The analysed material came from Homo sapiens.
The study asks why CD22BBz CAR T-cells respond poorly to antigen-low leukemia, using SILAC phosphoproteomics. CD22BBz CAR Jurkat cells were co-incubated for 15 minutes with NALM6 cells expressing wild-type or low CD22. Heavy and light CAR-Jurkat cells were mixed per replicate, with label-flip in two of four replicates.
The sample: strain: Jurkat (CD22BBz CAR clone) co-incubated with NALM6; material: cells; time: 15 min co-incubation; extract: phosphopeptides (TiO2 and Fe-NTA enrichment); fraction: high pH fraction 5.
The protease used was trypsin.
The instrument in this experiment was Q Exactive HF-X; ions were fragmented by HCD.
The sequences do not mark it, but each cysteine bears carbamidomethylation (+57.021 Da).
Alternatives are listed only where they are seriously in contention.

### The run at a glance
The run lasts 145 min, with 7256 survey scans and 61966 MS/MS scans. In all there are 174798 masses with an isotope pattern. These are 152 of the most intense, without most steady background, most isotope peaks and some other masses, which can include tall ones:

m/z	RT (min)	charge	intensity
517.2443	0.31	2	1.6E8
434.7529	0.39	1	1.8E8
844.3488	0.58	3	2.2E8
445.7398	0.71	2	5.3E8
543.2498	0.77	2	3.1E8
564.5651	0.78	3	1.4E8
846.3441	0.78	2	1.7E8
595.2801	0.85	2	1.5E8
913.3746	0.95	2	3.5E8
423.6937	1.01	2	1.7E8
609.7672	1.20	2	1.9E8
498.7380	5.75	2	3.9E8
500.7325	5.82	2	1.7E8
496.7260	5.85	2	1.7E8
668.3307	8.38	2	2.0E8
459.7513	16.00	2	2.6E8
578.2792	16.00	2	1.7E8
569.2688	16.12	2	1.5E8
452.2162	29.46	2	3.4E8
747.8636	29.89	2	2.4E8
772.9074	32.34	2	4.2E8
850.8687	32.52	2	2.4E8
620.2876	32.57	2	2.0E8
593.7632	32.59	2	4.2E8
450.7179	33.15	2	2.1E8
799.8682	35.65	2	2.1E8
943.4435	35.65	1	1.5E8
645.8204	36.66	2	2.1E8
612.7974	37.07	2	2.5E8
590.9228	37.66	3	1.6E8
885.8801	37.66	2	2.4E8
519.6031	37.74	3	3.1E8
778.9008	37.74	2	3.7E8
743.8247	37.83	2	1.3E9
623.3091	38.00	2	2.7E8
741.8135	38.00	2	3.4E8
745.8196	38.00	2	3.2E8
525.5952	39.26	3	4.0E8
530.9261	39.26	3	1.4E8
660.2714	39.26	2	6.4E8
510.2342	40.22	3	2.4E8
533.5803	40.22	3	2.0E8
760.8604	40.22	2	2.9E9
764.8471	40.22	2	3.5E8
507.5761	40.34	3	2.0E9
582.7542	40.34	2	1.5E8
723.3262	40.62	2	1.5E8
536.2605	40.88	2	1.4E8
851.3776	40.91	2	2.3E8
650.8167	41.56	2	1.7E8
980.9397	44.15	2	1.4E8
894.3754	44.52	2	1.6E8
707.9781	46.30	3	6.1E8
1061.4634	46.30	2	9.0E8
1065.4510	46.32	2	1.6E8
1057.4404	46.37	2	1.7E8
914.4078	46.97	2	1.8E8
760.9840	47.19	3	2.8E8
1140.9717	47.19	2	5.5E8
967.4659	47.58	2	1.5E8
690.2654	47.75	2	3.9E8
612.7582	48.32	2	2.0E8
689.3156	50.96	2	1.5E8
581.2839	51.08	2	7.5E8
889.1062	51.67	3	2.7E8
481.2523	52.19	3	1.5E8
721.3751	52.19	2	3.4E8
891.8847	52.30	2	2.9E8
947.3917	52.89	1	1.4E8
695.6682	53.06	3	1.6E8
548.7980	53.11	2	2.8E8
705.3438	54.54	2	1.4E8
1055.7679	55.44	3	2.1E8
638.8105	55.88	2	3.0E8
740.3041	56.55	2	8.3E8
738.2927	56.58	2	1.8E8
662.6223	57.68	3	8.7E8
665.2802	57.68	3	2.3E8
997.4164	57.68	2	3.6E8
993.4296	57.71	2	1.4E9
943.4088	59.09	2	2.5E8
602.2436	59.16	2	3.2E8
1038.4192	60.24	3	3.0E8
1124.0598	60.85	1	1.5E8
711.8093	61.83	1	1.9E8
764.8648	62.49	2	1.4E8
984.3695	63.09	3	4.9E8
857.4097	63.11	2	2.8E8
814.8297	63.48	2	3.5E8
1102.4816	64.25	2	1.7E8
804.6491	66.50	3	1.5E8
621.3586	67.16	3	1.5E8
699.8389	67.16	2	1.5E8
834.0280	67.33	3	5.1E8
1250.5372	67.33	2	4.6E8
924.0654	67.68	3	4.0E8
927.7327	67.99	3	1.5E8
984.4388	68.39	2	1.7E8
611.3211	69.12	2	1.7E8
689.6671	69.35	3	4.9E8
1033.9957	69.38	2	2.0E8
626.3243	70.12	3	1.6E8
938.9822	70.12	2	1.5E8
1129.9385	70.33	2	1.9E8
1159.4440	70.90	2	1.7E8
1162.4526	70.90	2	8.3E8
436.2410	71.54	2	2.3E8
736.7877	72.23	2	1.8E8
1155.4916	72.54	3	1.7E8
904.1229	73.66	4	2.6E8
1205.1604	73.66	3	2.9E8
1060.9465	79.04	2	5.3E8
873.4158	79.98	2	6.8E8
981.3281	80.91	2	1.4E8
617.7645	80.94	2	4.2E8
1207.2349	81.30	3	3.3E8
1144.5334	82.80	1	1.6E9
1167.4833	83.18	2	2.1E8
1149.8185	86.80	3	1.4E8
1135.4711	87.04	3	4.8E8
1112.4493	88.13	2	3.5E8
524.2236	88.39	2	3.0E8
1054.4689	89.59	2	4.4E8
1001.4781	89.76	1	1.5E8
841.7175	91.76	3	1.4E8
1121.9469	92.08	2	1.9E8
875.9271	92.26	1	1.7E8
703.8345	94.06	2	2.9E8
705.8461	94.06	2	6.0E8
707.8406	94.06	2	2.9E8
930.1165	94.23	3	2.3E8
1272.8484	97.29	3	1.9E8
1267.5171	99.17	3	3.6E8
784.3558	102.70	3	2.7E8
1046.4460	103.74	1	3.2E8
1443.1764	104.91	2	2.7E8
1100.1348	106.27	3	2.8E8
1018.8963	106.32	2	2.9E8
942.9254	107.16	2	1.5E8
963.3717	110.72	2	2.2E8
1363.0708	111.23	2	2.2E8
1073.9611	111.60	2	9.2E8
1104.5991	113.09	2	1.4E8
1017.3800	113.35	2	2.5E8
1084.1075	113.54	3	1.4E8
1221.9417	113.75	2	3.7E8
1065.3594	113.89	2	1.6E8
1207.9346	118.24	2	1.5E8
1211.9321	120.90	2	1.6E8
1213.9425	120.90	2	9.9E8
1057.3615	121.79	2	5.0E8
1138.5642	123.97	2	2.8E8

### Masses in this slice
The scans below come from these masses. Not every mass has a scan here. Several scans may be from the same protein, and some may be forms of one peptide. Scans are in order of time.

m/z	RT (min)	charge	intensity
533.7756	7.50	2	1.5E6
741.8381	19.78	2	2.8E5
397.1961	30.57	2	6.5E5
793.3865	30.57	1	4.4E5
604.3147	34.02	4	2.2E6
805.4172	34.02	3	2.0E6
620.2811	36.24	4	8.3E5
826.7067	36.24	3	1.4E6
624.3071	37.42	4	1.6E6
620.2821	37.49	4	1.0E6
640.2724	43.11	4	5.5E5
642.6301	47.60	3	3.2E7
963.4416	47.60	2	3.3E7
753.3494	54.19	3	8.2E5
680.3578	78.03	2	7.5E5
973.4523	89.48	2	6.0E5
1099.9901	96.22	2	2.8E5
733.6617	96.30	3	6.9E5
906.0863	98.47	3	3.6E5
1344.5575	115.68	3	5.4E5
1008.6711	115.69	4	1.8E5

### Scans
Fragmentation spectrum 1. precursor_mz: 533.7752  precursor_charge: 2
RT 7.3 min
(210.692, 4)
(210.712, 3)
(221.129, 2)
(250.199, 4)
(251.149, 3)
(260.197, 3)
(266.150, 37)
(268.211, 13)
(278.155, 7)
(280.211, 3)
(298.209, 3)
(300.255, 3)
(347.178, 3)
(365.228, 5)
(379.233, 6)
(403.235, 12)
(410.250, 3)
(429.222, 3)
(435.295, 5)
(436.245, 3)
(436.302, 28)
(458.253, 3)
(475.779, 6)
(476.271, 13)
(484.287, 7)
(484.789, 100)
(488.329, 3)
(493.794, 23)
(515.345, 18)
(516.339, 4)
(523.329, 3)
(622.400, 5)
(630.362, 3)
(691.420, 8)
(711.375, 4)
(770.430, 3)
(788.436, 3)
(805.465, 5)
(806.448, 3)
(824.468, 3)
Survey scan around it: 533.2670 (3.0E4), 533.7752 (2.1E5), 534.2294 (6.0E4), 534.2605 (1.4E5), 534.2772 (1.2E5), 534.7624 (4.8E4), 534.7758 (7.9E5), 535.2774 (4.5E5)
Interpreted peaks: {"y(4)": 410.250, "y(5) +L": 523.329, "y(6) +V": 622.400, "b(2) +R(+6.02)D": 278.155, "y(2)-NH3": 251.149, "y(7)-H3PO4": 691.420, "y(8)-H3PO4": 806.448, "b(3)-H3PO4": 347.178, "b(6)-H3PO4": 630.362, "b(8)-H3PO4": 788.436, "prec-H3PO4²⁺": 484.789}
Rank 1: R(+6.02)DS(+79.97)VLAASR(+6.02)
Probability: 0.98
Source protein: Inositol 1,4,5-trisphosphate-gated calcium channel ITPR1 (ITPR1, Q14643)

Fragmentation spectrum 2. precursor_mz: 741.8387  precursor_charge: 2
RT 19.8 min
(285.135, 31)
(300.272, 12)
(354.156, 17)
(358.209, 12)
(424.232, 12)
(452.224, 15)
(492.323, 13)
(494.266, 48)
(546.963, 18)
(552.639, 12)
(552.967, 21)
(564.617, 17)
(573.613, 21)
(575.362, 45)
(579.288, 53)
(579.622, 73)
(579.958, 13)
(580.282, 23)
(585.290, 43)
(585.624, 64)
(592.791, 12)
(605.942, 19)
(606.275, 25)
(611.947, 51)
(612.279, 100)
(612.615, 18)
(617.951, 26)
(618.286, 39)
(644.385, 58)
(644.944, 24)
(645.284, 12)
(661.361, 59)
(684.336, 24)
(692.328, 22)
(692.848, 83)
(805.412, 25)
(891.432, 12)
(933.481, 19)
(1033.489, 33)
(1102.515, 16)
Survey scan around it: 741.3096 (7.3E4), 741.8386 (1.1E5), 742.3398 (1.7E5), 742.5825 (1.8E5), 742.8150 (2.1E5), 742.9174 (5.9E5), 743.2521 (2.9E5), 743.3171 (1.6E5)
Interpreted peaks: {"y(4)": 494.266, "b(4)": 452.224, "b(5) +Q": 580.282, "y(6)-H3PO4": 692.328, "y(7)-H3PO4": 805.412, "y(8)-H3PO4": 933.481, "y(10)-H3PO4²⁺": 592.791, "b(8)-H3PO4": 891.432, "a(4)": 424.232, "prec-H3PO4²⁺": 692.848}
Rank 1: SINHQIES(+79.97)PSER(+6.02)
Probability: 0.90
Source protein: LIM and calponin homology domains-containing protein 1 (LIMCH1, Q9UPQ0)

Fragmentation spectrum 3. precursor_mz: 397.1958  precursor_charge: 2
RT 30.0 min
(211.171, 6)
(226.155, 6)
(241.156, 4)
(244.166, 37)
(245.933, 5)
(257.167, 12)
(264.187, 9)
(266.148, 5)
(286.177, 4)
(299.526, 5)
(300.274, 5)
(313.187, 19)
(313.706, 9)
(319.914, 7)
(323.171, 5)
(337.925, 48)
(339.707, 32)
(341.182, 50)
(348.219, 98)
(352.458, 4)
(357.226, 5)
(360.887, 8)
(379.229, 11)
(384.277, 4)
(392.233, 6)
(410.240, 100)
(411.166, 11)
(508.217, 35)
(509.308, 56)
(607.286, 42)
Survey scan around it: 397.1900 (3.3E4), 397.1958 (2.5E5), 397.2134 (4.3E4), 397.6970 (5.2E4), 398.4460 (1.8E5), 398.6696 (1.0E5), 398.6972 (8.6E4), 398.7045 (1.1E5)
Interpreted peaks: {"y(2) +PK": 244.166, "y(3) +S(+79.97)": 411.166, "y(4) +P": 508.217, "b(3) +TLA": 286.177, "y(2)-H2O": 226.155, "y(3)-H3PO4": 313.187, "y(4)-H3PO4": 410.240}
Rank 1: TLAPS(+79.97)PK
Probability: 0.95
Source protein: Mitotic checkpoint serine/threonine-protein kinase BUB1 (BUB1, O43683)

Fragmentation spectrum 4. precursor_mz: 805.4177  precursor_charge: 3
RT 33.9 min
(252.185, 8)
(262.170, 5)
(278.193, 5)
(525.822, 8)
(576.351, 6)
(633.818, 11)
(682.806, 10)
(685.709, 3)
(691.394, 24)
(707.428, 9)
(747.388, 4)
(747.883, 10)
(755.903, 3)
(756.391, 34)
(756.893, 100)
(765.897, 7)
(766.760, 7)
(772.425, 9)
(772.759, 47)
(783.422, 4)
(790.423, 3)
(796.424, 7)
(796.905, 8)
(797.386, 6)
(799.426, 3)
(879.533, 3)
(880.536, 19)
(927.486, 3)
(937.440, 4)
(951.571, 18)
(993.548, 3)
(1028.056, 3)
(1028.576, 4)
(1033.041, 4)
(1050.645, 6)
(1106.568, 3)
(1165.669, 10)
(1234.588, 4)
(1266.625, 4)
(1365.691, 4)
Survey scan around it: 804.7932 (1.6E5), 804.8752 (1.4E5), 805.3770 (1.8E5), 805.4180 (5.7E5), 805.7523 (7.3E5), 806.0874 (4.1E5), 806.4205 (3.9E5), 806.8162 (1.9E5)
Interpreted peaks: {"y(2) +TK(+4.03)": 252.185, "y(6)": 691.394, "y(8) +GK(+4.03)": 880.536, "y(9) +A": 951.571, "y(10) +V": 1050.645, "y(10)²⁺": 525.822, "y(11) +D": 1165.669, "y(17)²⁺": 927.486, "y(18)²⁺ +K(+4.03)": 993.548, "b(2) +K(+4.03)E": 262.170, "b(11)²⁺": 682.806, "y(19)-H3PO4²⁺": 1028.056, "b(11)-H3PO4": 1266.625, "b(11)-H3PO4²⁺": 633.818, "b(12)-H3PO4": 1365.691, "b(14)-H3PO4²⁺": 747.388, "b(19)-H3PO4²⁺": 1033.041, "prec-H3PO4³⁺": 772.759, "prec-H2O³⁺": 799.426}
Rank 1: K(+4.03)ES(+79.97)K(+4.03)EEETSIDVAGK(+4.03)PNEVTK(+4.03)
Probability: 0.95
Source protein: Monocarboxylate transporter 1 (SLC16A1, P53985)

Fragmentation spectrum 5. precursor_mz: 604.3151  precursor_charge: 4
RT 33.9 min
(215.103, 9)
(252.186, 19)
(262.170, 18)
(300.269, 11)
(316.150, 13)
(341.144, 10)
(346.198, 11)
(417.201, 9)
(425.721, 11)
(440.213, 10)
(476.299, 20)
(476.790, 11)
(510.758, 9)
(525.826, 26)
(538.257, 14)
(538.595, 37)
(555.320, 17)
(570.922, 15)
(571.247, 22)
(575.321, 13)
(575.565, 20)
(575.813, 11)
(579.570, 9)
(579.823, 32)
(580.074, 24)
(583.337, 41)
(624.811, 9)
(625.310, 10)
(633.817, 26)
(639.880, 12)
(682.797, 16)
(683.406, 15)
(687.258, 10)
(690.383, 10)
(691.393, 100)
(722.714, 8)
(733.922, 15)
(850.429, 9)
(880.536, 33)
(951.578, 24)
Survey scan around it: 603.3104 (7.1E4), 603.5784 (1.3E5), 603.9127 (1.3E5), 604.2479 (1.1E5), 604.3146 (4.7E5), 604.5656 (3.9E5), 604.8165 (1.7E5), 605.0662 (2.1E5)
Same neutral mass as scan 4, at another charge and at about the same time. The peaks in common include that scan's b(2), y(2), y(6), y(8), y(9) and y(10)²⁺.
Interpreted peaks: {"y(2) +TK(+4.03)": 252.186, "y(6)": 691.393, "y(6)²⁺": 346.198, "y(8) +GK(+4.03)": 880.536, "y(9) +A": 951.578, "y(10)²⁺ +V": 525.826, "y(11)²⁺ +D": 583.337, "y(12)²⁺ +I": 639.880, "y(13)²⁺ +S": 683.406, "y(14)²⁺ +T": 733.922, "b(2) +K(+4.03)E": 262.170, "b(10)³⁺": 417.201, "b(7)-H3PO4²⁺": 425.721, "b(11)-H3PO4²⁺": 633.817, "prec-H3PO4⁴⁺": 579.823, "int(DV)": 215.103, "int(SID)": 316.150, "int(PNE)": 341.144, "int(PNEV)": 440.213, "prec-H3PO4⁴⁺+i": 580.074}
Rank 1: K(+4.03)ES(+79.97)K(+4.03)EEETSIDVAGK(+4.03)PNEVTK(+4.03)
Probability: 0.98
Source protein: Monocarboxylate transporter 1 (SLC16A1, P53985)

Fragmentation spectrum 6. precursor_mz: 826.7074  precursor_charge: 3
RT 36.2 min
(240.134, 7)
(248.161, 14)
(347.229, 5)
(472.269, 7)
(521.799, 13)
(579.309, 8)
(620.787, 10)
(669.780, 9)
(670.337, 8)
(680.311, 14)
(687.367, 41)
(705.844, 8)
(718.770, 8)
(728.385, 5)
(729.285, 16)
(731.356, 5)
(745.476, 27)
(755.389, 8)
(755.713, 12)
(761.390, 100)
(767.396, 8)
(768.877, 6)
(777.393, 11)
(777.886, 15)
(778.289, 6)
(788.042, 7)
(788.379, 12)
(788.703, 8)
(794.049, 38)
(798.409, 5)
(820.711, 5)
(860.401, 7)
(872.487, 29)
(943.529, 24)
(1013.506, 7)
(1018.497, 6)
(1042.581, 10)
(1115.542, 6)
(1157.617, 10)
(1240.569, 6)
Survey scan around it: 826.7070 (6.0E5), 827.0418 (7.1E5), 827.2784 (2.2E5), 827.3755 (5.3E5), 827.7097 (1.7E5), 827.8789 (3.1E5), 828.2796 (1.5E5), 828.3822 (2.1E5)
Interpreted peaks: {"y(2) +TK": 248.161, "y(3) +V": 347.229, "y(6) +PNE": 687.367, "y(8) +GK": 872.487, "y(9) +A": 943.529, "y(9)²⁺": 472.269, "y(10) +V": 1042.581, "y(10)²⁺": 521.799, "y(11) +D": 1157.617, "y(11)²⁺": 579.309, "b(6)": 731.356, "b(7) +E": 860.401, "b(11)²⁺": 718.770, "y(6)-NH3": 670.337, "y(18)-H3PO4²⁺": 1018.497, "b(2)-H2O": 240.134, "b(11)-H3PO4²⁺": 669.780, "prec-H3PO4³⁺": 794.049, "prec-H2O³⁺": 820.711}
Rank 1: KESKEEET(+79.97)S(+79.97)IDVAGKPNEVTK
Probability: 0.95
Source protein: Monocarboxylate transporter 1 (SLC16A1, P53985)

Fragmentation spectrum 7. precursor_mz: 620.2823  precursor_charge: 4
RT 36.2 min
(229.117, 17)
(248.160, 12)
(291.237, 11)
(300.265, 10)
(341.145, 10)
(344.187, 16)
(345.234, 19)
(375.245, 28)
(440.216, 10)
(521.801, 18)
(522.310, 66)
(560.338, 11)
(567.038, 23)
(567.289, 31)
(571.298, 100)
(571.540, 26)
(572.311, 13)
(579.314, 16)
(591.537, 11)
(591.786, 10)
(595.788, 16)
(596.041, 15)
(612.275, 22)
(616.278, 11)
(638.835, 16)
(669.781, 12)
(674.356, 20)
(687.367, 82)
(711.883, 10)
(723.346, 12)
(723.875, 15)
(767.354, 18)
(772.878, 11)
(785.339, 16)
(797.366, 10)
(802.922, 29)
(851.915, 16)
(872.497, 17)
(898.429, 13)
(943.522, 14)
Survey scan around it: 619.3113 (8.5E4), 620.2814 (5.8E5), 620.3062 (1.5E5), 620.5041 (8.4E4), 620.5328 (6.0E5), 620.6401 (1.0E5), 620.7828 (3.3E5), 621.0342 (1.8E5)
Interpreted peaks: {"y(2) +TK": 248.160, "y(6)": 687.367, "y(6)²⁺": 344.187, "y(8) +GK": 872.497, "y(9) +A": 943.522, "y(10)²⁺ +V": 521.801, "y(11)²⁺ +D": 579.314, "y(5)-H2O": 572.311, "b(11)-H3PO4²⁺": 669.781, "prec-H3PO4⁴⁺": 595.788, "int(PNE)": 341.145, "int(PNEV)": 440.216, "prec-H3PO4⁴⁺+i": 596.041}
Rank 1: KES(+79.97)KEEETS(+79.97)IDVAGKPNEVTK
Probability: 0.40
Other possibilities: KESKEEET(+79.97)S(+79.97)IDVAGKPNEVTK - 0.25; KES(+79.97)KEEET(+79.97)SIDVAGKPNEVTK - 0.25
Source protein: Monocarboxylate transporter 1 (SLC16A1, P53985)

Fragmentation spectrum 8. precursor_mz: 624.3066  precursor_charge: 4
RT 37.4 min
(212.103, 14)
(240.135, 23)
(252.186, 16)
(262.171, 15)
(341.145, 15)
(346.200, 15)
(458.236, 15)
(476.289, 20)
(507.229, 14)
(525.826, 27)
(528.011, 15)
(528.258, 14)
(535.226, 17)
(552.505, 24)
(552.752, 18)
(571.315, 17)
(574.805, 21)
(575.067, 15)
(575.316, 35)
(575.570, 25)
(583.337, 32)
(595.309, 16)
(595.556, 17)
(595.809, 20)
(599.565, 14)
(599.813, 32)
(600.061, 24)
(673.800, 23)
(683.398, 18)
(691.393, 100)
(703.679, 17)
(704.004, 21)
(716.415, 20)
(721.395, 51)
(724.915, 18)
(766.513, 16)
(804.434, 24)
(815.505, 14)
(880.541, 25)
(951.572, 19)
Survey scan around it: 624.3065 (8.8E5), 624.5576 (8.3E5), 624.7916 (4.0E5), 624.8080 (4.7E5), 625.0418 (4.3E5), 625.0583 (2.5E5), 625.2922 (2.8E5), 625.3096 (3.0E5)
Relative to scan 5, this peptide measures about 79.97 Da heavier. Shared peaks include scan 5's y(2), y(6), y(6)²⁺, y(8), y(9), y(10)²⁺, y(11)²⁺ and y(13)²⁺.
Interpreted peaks: {"y(2) +TK(+4.03)": 252.186, "y(6)": 691.393, "y(6)²⁺": 346.200, "y(8) +GK(+4.03)": 880.541, "y(9) +A": 951.572, "y(9)²⁺": 476.289, "y(10)²⁺ +V": 525.826, "y(11)²⁺ +D": 583.337, "y(13)²⁺ +SI": 683.398, "b(2) +K(+4.03)E": 262.171, "y(14)-H3PO4²⁺": 724.915, "b(6)-H3PO4": 721.395, "b(11)-H3PO4²⁺": 673.800, "prec-H3PO4⁴⁺": 599.813, "int(PN)": 212.103, "int(PNE)": 341.145, "prec-H3PO4⁴⁺+i": 600.061}
Rank 1: K(+4.03)ES(+79.97)K(+4.03)EEET(+79.97)SIDVAGK(+4.03)PNEVTK(+4.03)
Probability: 0.55
Other possibilities: K(+4.03)ES(+79.97)K(+4.03)EEETS(+79.97)IDVAGK(+4.03)PNEVTK(+4.03) - 0.40
Source protein: Monocarboxylate transporter 1 (SLC16A1, P53985)

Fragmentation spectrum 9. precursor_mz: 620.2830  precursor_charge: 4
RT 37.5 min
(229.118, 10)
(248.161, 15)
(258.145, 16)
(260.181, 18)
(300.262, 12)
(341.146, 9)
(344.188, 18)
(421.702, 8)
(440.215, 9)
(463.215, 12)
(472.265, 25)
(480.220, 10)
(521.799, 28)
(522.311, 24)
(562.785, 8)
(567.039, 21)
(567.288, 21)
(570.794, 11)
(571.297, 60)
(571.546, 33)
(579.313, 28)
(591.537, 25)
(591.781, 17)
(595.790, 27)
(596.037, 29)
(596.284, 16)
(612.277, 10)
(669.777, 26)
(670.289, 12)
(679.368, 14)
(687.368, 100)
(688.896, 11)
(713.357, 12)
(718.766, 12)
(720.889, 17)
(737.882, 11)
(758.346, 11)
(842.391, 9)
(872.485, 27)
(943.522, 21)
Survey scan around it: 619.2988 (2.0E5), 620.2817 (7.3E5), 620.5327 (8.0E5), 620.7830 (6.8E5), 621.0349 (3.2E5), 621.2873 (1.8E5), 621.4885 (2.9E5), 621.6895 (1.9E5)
Same neutral mass as scan 6, at another charge. A modification may sit on another residue here, which would move the fragments between the two sites. Recurring here: scan 6's b(11)²⁺, y(2), y(6), y(8), y(9), y(9)²⁺, y(10)²⁺ and y(11)²⁺.
Interpreted peaks: {"y(2) +TK": 248.161, "y(6)": 687.368, "y(6)²⁺": 344.188, "y(8) +GK": 872.485, "y(9) +A": 943.522, "y(9)²⁺": 472.265, "y(10)²⁺ +V": 521.799, "y(11)²⁺ +D": 579.313, "y(13)²⁺ +SI": 679.368, "b(2) +KE": 258.145, "b(11)²⁺": 718.766, "y(11)-NH3²⁺": 570.794, "y(14)-H3PO4²⁺": 720.889, "b(7)-H3PO4": 842.391, "b(7)-H3PO4²⁺": 421.702, "b(11)-H3PO4²⁺": 669.777, "prec-H3PO4⁴⁺": 595.790, "int(ID)": 229.118, "int(PNE)": 341.146, "int(PNEV)": 440.215, "prec-H3PO4⁴⁺+i": 596.037, "prec-H3PO4⁴⁺+2i": 596.284}
Rank 1: KES(+79.97)KEEET(+79.97)SIDVAGKPNEVTK
Probability: 0.60
Other possibilities: KES(+79.97)KEEETS(+79.97)IDVAGKPNEVTK - 0.35
Source protein: Monocarboxylate transporter 1 (SLC16A1, P53985)

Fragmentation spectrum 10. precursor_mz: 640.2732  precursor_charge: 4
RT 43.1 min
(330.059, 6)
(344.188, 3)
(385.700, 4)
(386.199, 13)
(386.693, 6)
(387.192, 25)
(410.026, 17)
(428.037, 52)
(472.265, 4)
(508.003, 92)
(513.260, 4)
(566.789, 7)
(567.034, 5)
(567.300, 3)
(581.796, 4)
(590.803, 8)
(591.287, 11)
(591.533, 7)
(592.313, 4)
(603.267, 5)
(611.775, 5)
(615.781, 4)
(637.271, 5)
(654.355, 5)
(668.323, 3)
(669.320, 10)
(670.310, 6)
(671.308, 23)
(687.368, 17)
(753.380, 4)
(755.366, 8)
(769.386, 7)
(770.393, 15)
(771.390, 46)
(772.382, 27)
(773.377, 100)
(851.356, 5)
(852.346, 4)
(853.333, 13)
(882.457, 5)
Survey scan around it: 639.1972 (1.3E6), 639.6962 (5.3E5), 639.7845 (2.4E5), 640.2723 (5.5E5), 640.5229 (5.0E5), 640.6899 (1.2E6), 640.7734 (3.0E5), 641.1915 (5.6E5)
Interpreted peaks: no assignments
Rank 1: unassigned

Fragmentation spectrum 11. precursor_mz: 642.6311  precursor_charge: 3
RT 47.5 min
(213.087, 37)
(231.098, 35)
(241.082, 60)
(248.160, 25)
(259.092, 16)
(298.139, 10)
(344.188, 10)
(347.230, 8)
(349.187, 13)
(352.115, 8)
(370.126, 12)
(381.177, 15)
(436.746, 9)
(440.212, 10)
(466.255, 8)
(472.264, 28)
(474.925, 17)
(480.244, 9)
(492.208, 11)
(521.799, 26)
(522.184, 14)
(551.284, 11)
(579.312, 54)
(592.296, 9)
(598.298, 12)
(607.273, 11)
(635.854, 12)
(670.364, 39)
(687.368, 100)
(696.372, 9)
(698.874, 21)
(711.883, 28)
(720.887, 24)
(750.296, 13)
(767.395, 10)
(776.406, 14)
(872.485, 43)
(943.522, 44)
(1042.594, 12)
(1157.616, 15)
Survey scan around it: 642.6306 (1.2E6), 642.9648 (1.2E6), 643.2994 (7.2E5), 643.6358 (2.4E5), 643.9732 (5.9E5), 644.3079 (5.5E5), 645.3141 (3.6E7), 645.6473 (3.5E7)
Relative to scan 6, the neutral mass is about 552.23 Da lighter. Shared peaks include that scan's y(6), y(8), y(9), y(9)²⁺, y(10), y(10)²⁺, y(11) and y(11)²⁺.
Interpreted peaks: {"y(2) +TK": 248.160, "y(3) +V": 347.230, "y(6) +PNE": 687.368, "y(6)²⁺": 344.188, "y(8) +GK": 872.485, "y(8)²⁺": 436.746, "y(9) +A": 943.522, "y(9)²⁺": 472.264, "y(10) +V": 1042.594, "y(10)²⁺": 521.799, "y(11) +D": 1157.616, "y(11)²⁺": 579.312, "y(12)²⁺ +I": 635.854, "b(2) +EE": 259.092, "y(13)-H3PO4²⁺": 670.364, "y(14)-H3PO4²⁺": 720.887, "b(2)-H2O": 241.082, "b(3)-H2O": 370.126, "a(2)": 231.098, "int(PNEV)": 440.212}
Rank 1: EEETS(+79.97)IDVAGKPNEVTK
Probability: 0.95
Source protein: Monocarboxylate transporter 1 (SLC16A1, P53985)

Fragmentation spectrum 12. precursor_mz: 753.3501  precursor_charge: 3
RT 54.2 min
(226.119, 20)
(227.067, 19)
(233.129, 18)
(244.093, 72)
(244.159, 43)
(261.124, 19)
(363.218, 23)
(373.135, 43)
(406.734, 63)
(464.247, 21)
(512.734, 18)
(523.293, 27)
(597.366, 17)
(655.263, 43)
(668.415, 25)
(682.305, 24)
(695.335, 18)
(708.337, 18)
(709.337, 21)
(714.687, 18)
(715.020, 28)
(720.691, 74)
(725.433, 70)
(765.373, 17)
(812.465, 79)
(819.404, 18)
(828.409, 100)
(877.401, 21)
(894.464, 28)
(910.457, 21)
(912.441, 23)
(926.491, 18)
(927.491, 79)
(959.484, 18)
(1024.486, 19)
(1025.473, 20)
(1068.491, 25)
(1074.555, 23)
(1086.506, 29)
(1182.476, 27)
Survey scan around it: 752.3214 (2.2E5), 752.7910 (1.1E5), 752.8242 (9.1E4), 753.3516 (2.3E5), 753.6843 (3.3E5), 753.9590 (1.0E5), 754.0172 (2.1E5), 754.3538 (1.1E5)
Interpreted peaks: {"y(9)": 1025.473, "y(15)²⁺": 877.401, "b(2) +DQ": 244.093, "b(3) +E": 373.135, "b(6) +K(+4.03)PY": 765.373, "b(7) +F": 912.441, "b(9) +SS": 1086.506, "y(6)-H3PO4": 668.415, "y(7)-H3PO4": 725.433, "y(7)-H3PO4²⁺": 363.218, "y(8)-H3PO4": 812.465, "y(8)-H3PO4²⁺": 406.734, "y(9)-H3PO4": 927.491, "y(9)-H3PO4²⁺": 464.247, "y(10)-H3PO4": 1074.555, "y(15)-H3PO4²⁺": 828.409, "y(16)-H3PO4²⁺": 894.464, "b(2)-NH3": 227.067, "b(9)-H2O": 1068.491, "prec-H3PO4³⁺": 720.691, "int(PY-CO)": 233.129, "int(PY)": 261.124}
Rank 1: DQEK(+4.03)PYFSSFDSGAS(+79.97)TNR(+6.02)K(+4.03)
Probability: 0.55
Other possibilities: DQEK(+4.03)PYFSSFDSGAST(+79.97)NR(+6.02)K(+4.03) - 0.45
Source protein: Nucleoporin NUP42 (NUP42, O15504)

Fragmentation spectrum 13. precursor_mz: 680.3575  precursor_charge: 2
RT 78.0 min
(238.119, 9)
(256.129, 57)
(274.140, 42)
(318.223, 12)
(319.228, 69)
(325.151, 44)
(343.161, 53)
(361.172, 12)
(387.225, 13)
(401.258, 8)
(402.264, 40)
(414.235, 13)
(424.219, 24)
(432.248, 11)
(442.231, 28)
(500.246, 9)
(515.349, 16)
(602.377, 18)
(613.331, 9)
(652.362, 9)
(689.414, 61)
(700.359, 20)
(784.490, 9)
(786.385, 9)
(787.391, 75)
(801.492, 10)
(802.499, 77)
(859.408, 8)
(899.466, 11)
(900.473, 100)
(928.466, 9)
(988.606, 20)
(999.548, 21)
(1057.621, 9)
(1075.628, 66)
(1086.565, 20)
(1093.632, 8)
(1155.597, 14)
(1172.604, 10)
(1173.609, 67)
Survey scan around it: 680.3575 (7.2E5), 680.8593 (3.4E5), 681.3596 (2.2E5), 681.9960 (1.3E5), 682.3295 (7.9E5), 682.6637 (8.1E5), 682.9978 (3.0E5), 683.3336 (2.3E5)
Interpreted peaks: {"y(3) +PAK(+4.03)": 319.228, "y(4) +T(+79.97)": 500.246, "y(5) +L": 613.331, "y(6) +S": 700.359, "y(7) +S": 787.391, "y(8) +L": 900.473, "y(9) +V": 999.548, "y(10) +S": 1086.565, "y(11) +S": 1173.609, "b(3) +SVS": 274.140, "b(4) +S": 361.172, "y(4)-H3PO4": 402.264, "y(5)-H3PO4": 515.349, "y(6)-H3PO4": 602.377, "y(7)-H3PO4": 689.414, "y(8)-H3PO4": 802.499, "y(10)-H3PO4": 988.606, "y(11)-H3PO4": 1075.628, "y(11)-H2O": 1155.597, "b(3)-H2O": 256.129, "b(4)-H2O": 343.161, "b(5)-H2O": 442.231, "int(SSVL)": 387.225}
Rank 1: SVSSVLSSLT(+79.97)PAK(+4.03)
Probability: 0.99
Source protein: Metastasis-associated protein MTA1 (MTA1, Q13330)

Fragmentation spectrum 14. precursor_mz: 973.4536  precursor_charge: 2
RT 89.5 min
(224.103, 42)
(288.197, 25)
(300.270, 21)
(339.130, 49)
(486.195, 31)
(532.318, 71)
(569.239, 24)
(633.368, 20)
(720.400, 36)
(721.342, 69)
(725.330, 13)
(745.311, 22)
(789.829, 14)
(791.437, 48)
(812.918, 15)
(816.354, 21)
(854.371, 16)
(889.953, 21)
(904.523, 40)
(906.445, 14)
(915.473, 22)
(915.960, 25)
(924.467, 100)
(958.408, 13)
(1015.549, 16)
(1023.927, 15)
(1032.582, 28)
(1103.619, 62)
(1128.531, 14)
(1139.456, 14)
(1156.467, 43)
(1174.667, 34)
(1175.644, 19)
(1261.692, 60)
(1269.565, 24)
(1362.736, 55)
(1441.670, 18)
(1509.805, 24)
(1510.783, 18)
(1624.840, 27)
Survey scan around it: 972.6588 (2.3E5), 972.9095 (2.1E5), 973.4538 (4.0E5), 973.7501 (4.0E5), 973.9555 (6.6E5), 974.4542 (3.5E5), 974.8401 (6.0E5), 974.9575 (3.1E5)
Interpreted peaks: {"y(2) +HK(+4.03)": 288.197, "y(4) +PF": 532.318, "y(5) +T": 633.368, "y(6) +S": 720.400, "y(7) +A": 791.437, "y(8) +L": 904.523, "y(9) +Q": 1032.582, "y(10) +A": 1103.619, "y(12) +SA": 1261.692, "y(13) +T": 1362.736, "y(14) +F": 1509.805, "y(15) +D": 1624.840, "y(15)²⁺": 812.918, "y(17)²⁺ +PG": 889.953, "y(9)-NH3": 1015.549, "b(3)-H3PO4": 224.103, "b(4)-H3PO4": 339.130, "b(5)-H3PO4": 486.195, "b(8)-H3PO4": 745.311, "b(9)-H3PO4": 816.354, "b(12)-H3PO4": 1128.531, "prec-H3PO4²⁺": 924.467}
Rank 1: S(+79.97)PGDFTSAAQLASTPFHK(+4.03)
Probability: 0.99
Source protein: Mitotic checkpoint serine/threonine-protein kinase BUB1 (BUB1, O43683)

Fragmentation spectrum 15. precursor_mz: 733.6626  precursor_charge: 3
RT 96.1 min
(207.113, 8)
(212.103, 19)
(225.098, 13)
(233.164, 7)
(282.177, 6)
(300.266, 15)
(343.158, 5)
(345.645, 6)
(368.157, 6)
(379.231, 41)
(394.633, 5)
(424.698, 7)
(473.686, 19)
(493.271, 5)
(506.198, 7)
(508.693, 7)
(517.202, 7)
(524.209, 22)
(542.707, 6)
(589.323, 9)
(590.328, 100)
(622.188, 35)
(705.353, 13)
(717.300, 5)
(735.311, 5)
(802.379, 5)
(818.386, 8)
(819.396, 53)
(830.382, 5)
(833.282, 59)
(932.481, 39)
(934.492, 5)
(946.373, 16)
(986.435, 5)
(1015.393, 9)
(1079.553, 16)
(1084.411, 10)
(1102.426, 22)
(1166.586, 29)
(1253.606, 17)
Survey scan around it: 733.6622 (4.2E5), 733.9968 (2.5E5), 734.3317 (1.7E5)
Interpreted peaks: {"y(2) +MK(+4.03)": 282.177, "y(3) +P": 379.231, "y(4) +N": 493.271, "y(5) +P": 590.328, "y(6) +D": 705.353, "y(7) +N": 819.396, "y(8) +L": 932.481, "y(9) +F": 1079.553, "y(10) +S": 1166.586, "y(11) +S": 1253.606, "b(2) +SH": 225.098, "b(5) +S(+79.97)TE": 622.188, "b(7) +PN": 833.282, "b(8) +L": 946.373, "b(8)²⁺": 473.686, "b(9)²⁺ +S": 517.202, "y(7)-NH3": 802.379, "b(5)-H3PO4": 524.209, "b(7)-H3PO4": 735.311, "b(7)-H3PO4²⁺": 368.157, "b(8)-H3PO4²⁺": 424.698, "b(9)-H2O": 1015.393, "b(9)-NH3²⁺": 508.693, "b(10)-H2O": 1102.426, "int(PN)": 212.103}
Rank 1: SHS(+79.97)TEPNLSSFLNDPNPMK(+4.03)
Probability: 0.75
Other possibilities: SHST(+79.97)EPNLSSFLNDPNPMK(+4.03) - 0.20
Source protein: LIM and calponin homology domains-containing protein 1 (LIMCH1, Q9UPQ0)

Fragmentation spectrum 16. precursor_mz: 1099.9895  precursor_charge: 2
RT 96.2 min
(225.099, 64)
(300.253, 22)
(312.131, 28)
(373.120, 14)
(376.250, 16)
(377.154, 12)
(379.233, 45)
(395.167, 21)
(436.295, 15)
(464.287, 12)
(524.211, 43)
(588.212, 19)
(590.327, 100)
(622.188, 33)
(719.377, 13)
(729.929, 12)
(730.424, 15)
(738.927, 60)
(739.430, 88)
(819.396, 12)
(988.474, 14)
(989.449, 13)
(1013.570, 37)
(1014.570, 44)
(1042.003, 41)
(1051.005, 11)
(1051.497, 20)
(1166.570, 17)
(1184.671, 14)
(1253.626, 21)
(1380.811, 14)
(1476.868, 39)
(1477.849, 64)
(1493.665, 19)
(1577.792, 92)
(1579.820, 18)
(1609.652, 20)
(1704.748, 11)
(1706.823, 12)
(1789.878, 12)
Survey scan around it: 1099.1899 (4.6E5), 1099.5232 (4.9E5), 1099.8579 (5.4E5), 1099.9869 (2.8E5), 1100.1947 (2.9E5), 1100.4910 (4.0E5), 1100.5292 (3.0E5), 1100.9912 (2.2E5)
Interpreted peaks: {"y(3) +PMK(+4.03)": 379.233, "y(5) +PN": 590.327, "y(7) +ND": 819.396, "y(10) +SFL": 1166.570, "y(11) +S": 1253.626, "y(14) +PNL": 1577.792, "y(15) +E": 1706.823, "b(2) +SH": 225.099, "b(3) +S": 312.131, "b(5) +T(+79.97)E": 622.188, "b(14)": 1609.652, "y(16)-H3PO4": 1789.878, "b(4)-H3PO4": 395.167, "b(5)-H3PO4": 524.211, "prec-H3PO4²⁺": 1051.005}
Rank 1: SHST(+79.97)EPNLSSFLNDPNPMK(+4.03)
Probability: 0.95
Source protein: LIM and calponin homology domains-containing protein 1 (LIMCH1, Q9UPQ0)

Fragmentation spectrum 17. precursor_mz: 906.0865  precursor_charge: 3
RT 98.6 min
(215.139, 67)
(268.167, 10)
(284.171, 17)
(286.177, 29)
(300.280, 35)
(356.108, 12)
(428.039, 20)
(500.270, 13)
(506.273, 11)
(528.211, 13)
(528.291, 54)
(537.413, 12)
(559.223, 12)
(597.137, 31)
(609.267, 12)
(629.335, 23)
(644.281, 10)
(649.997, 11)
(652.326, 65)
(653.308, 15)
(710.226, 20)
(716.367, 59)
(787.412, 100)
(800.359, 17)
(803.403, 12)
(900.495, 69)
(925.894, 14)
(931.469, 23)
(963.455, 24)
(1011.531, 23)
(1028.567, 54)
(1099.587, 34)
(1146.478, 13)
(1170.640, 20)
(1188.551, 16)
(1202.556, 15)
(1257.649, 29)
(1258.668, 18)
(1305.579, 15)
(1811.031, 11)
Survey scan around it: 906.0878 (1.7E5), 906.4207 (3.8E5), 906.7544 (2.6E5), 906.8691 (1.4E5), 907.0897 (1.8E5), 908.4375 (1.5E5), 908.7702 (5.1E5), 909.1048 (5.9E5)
Interpreted peaks: {"y(2) +HK": 284.171, "y(4) +PF": 528.291, "y(5) +T": 629.335, "y(6) +S": 716.367, "y(7) +A": 787.412, "y(8) +L": 900.495, "y(9) +Q": 1028.567, "y(10) +A": 1099.587, "y(11) +A": 1170.640, "y(12) +S": 1257.649, "b(2) +TL": 215.139, "b(3) +A": 286.177, "y(9)-NH3": 1011.531, "y(9)-NH3²⁺": 506.273, "y(23)-H3PO4²⁺": 1202.556, "b(3)-H2O": 268.167}
Rank 1: TLAPS(+79.97)PKS(+79.97)PGDFTSAAQLASTPFHK
Probability: 0.85
Other possibilities: TLAPSPKS(+79.97)PGDFT(+79.97)SAAQLASTPFHK - 0.05
Source protein: Mitotic checkpoint serine/threonine-protein kinase BUB1 (BUB1, O43683)

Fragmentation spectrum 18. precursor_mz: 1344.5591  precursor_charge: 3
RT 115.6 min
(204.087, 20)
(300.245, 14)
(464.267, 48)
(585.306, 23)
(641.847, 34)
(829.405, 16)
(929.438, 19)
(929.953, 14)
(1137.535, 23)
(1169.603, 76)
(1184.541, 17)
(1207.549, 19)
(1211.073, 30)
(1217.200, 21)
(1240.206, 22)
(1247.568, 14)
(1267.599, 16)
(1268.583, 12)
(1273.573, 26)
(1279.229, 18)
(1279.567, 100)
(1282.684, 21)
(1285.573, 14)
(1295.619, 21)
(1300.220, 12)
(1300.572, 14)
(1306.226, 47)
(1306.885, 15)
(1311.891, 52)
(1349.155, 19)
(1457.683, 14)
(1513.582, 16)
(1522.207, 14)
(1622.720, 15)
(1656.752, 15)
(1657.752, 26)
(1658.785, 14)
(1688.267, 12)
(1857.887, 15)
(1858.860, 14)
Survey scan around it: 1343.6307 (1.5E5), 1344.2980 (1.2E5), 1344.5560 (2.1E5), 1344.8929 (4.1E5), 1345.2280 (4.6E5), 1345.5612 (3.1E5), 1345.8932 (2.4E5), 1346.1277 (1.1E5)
Interpreted peaks: {"y(4)": 464.267, "y(10)": 1169.603, "y(10)²⁺": 585.306, "y(11) +I": 1282.684, "y(11)²⁺": 641.847, "y(14)²⁺ +MED": 829.405, "y(16) +AE": 1857.887, "y(16)²⁺": 929.438, "y(20)²⁺": 1137.535, "y(21)²⁺ +F": 1211.073, "y(22)²⁺ +I": 1267.599, "y(23)²⁺ +Y": 1349.155, "y(29)-H3PO4²⁺": 1656.752, "prec-H3PO4³⁺": 1311.891}
Rank 1: TDS(+79.97)THSS(+79.97)NESEYIFSSEIAEMEDIPSR(+6.02)TEEPSEK(+4.03)
Probability: 0.10
Other possibilities: T(+79.97)DSTHSS(+79.97)NESEYIFSSEIAEMEDIPSR(+6.02)TEEPSEK(+4.03) - 0.10; TDS(+79.97)THSSNES(+79.97)EYIFSSEIAEMEDIPSR(+6.02)TEEPSEK(+4.03) - 0.10; T(+79.97)DSTHSSNES(+79.97)EYIFSSEIAEMEDIPSR(+6.02)TEEPSEK(+4.03) - 0.10; other - 0.60
Source protein: Unconventional myosin-Va (MYO5A, Q9Y4I1), if the peptide is right

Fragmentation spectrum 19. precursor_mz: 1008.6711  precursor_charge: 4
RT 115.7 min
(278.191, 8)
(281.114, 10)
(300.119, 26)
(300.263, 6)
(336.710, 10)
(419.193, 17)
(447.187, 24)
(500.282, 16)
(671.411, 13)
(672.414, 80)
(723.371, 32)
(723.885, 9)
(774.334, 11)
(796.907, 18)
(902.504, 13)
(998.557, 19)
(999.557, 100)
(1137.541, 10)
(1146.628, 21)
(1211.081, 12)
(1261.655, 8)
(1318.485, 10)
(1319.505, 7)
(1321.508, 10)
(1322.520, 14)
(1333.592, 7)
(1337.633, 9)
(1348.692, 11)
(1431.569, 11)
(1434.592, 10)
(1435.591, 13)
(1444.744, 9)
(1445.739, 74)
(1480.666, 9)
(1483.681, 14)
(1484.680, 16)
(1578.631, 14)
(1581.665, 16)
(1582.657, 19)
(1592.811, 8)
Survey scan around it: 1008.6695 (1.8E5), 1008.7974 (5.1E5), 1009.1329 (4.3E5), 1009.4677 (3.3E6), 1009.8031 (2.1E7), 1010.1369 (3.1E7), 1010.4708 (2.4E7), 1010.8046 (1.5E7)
Interpreted peaks: no assignments
Rank 1: unknown

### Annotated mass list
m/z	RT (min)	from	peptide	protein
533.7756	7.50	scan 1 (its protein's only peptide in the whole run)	R(+6.02)DS(+79.97)VLAASR(+6.02)	ITPR1 (rests on one peptide)
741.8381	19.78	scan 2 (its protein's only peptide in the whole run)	SINHQIES(+79.97)PSER(+6.02)	LIMCH1 (rests on one peptide)
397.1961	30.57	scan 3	TLAPS(+79.97)PK	BUB1
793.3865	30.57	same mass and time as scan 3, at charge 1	TLAPS(+79.97)PK	BUB1
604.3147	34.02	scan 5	K(+4.03)ES(+79.97)K(+4.03)EEETSIDVAGK(+4.03)PNEVTK(+4.03)	SLC16A1
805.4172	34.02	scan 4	K(+4.03)ES(+79.97)K(+4.03)EEETSIDVAGK(+4.03)PNEVTK(+4.03)	SLC16A1
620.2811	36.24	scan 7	KES(+79.97)KEEETS(+79.97)IDVAGKPNEVTK (site uncertain)	SLC16A1
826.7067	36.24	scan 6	KESKEEET(+79.97)S(+79.97)IDVAGKPNEVTK	SLC16A1
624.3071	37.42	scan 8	K(+4.03)ES(+79.97)K(+4.03)EEET(+79.97)SIDVAGK(+4.03)PNEVTK(+4.03) (site uncertain)	SLC16A1
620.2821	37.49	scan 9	KES(+79.97)KEEET(+79.97)SIDVAGKPNEVTK (site uncertain)	SLC16A1
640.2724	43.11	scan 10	no label	-
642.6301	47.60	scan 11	EEETS(+79.97)IDVAGKPNEVTK	SLC16A1
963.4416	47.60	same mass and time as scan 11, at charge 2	EEETS(+79.97)IDVAGKPNEVTK	SLC16A1
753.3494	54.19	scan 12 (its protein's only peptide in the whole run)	DQEK(+4.03)PYFSSFDSGAS(+79.97)TNR(+6.02)K(+4.03) (site uncertain)	NUP42 (rests on one peptide)
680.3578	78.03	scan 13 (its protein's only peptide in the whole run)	SVSSVLSSLT(+79.97)PAK(+4.03)	MTA1 (rests on one peptide)
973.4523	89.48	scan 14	S(+79.97)PGDFTSAAQLASTPFHK(+4.03)	BUB1
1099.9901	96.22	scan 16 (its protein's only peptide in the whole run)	SHST(+79.97)EPNLSSFLNDPNPMK(+4.03)	LIMCH1 (rests on one peptide)
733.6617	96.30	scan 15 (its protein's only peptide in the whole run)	SHS(+79.97)TEPNLSSFLNDPNPMK(+4.03) (site uncertain)	LIMCH1 (rests on one peptide)
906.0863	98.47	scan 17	TLAPS(+79.97)PKS(+79.97)PGDFTSAAQLASTPFHK (site uncertain)	BUB1
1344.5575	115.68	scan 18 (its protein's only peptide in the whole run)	TDS(+79.97)THSS(+79.97)NESEYIFSSEIAEMEDIPSR(+6.02)TEEPSEK(+4.03) (only a guess)	MYO5A, if the peptide is right (rests on one peptide)
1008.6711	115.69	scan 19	no label	-

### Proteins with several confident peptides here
- Scans 2, 15 and 16: 2 peptides of LIM and calponin homology domains-containing protein 1 (LIMCH1, Q9UPQ0). These scans cover residues 469-487 and 966-977 of its 1083 residues.
- Scans 3, 14 and 17: 3 peptides of Mitotic checkpoint serine/threonine-protein kinase BUB1 (BUB1, O43683). These scans cover residues 589-613 of its 1085 residues.
- Scans 4, 5, 6, 7, 8, 9 and 11: 2 peptides of Monocarboxylate transporter 1 (SLC16A1, P53985). These scans cover residues 459-479 of its 500 residues.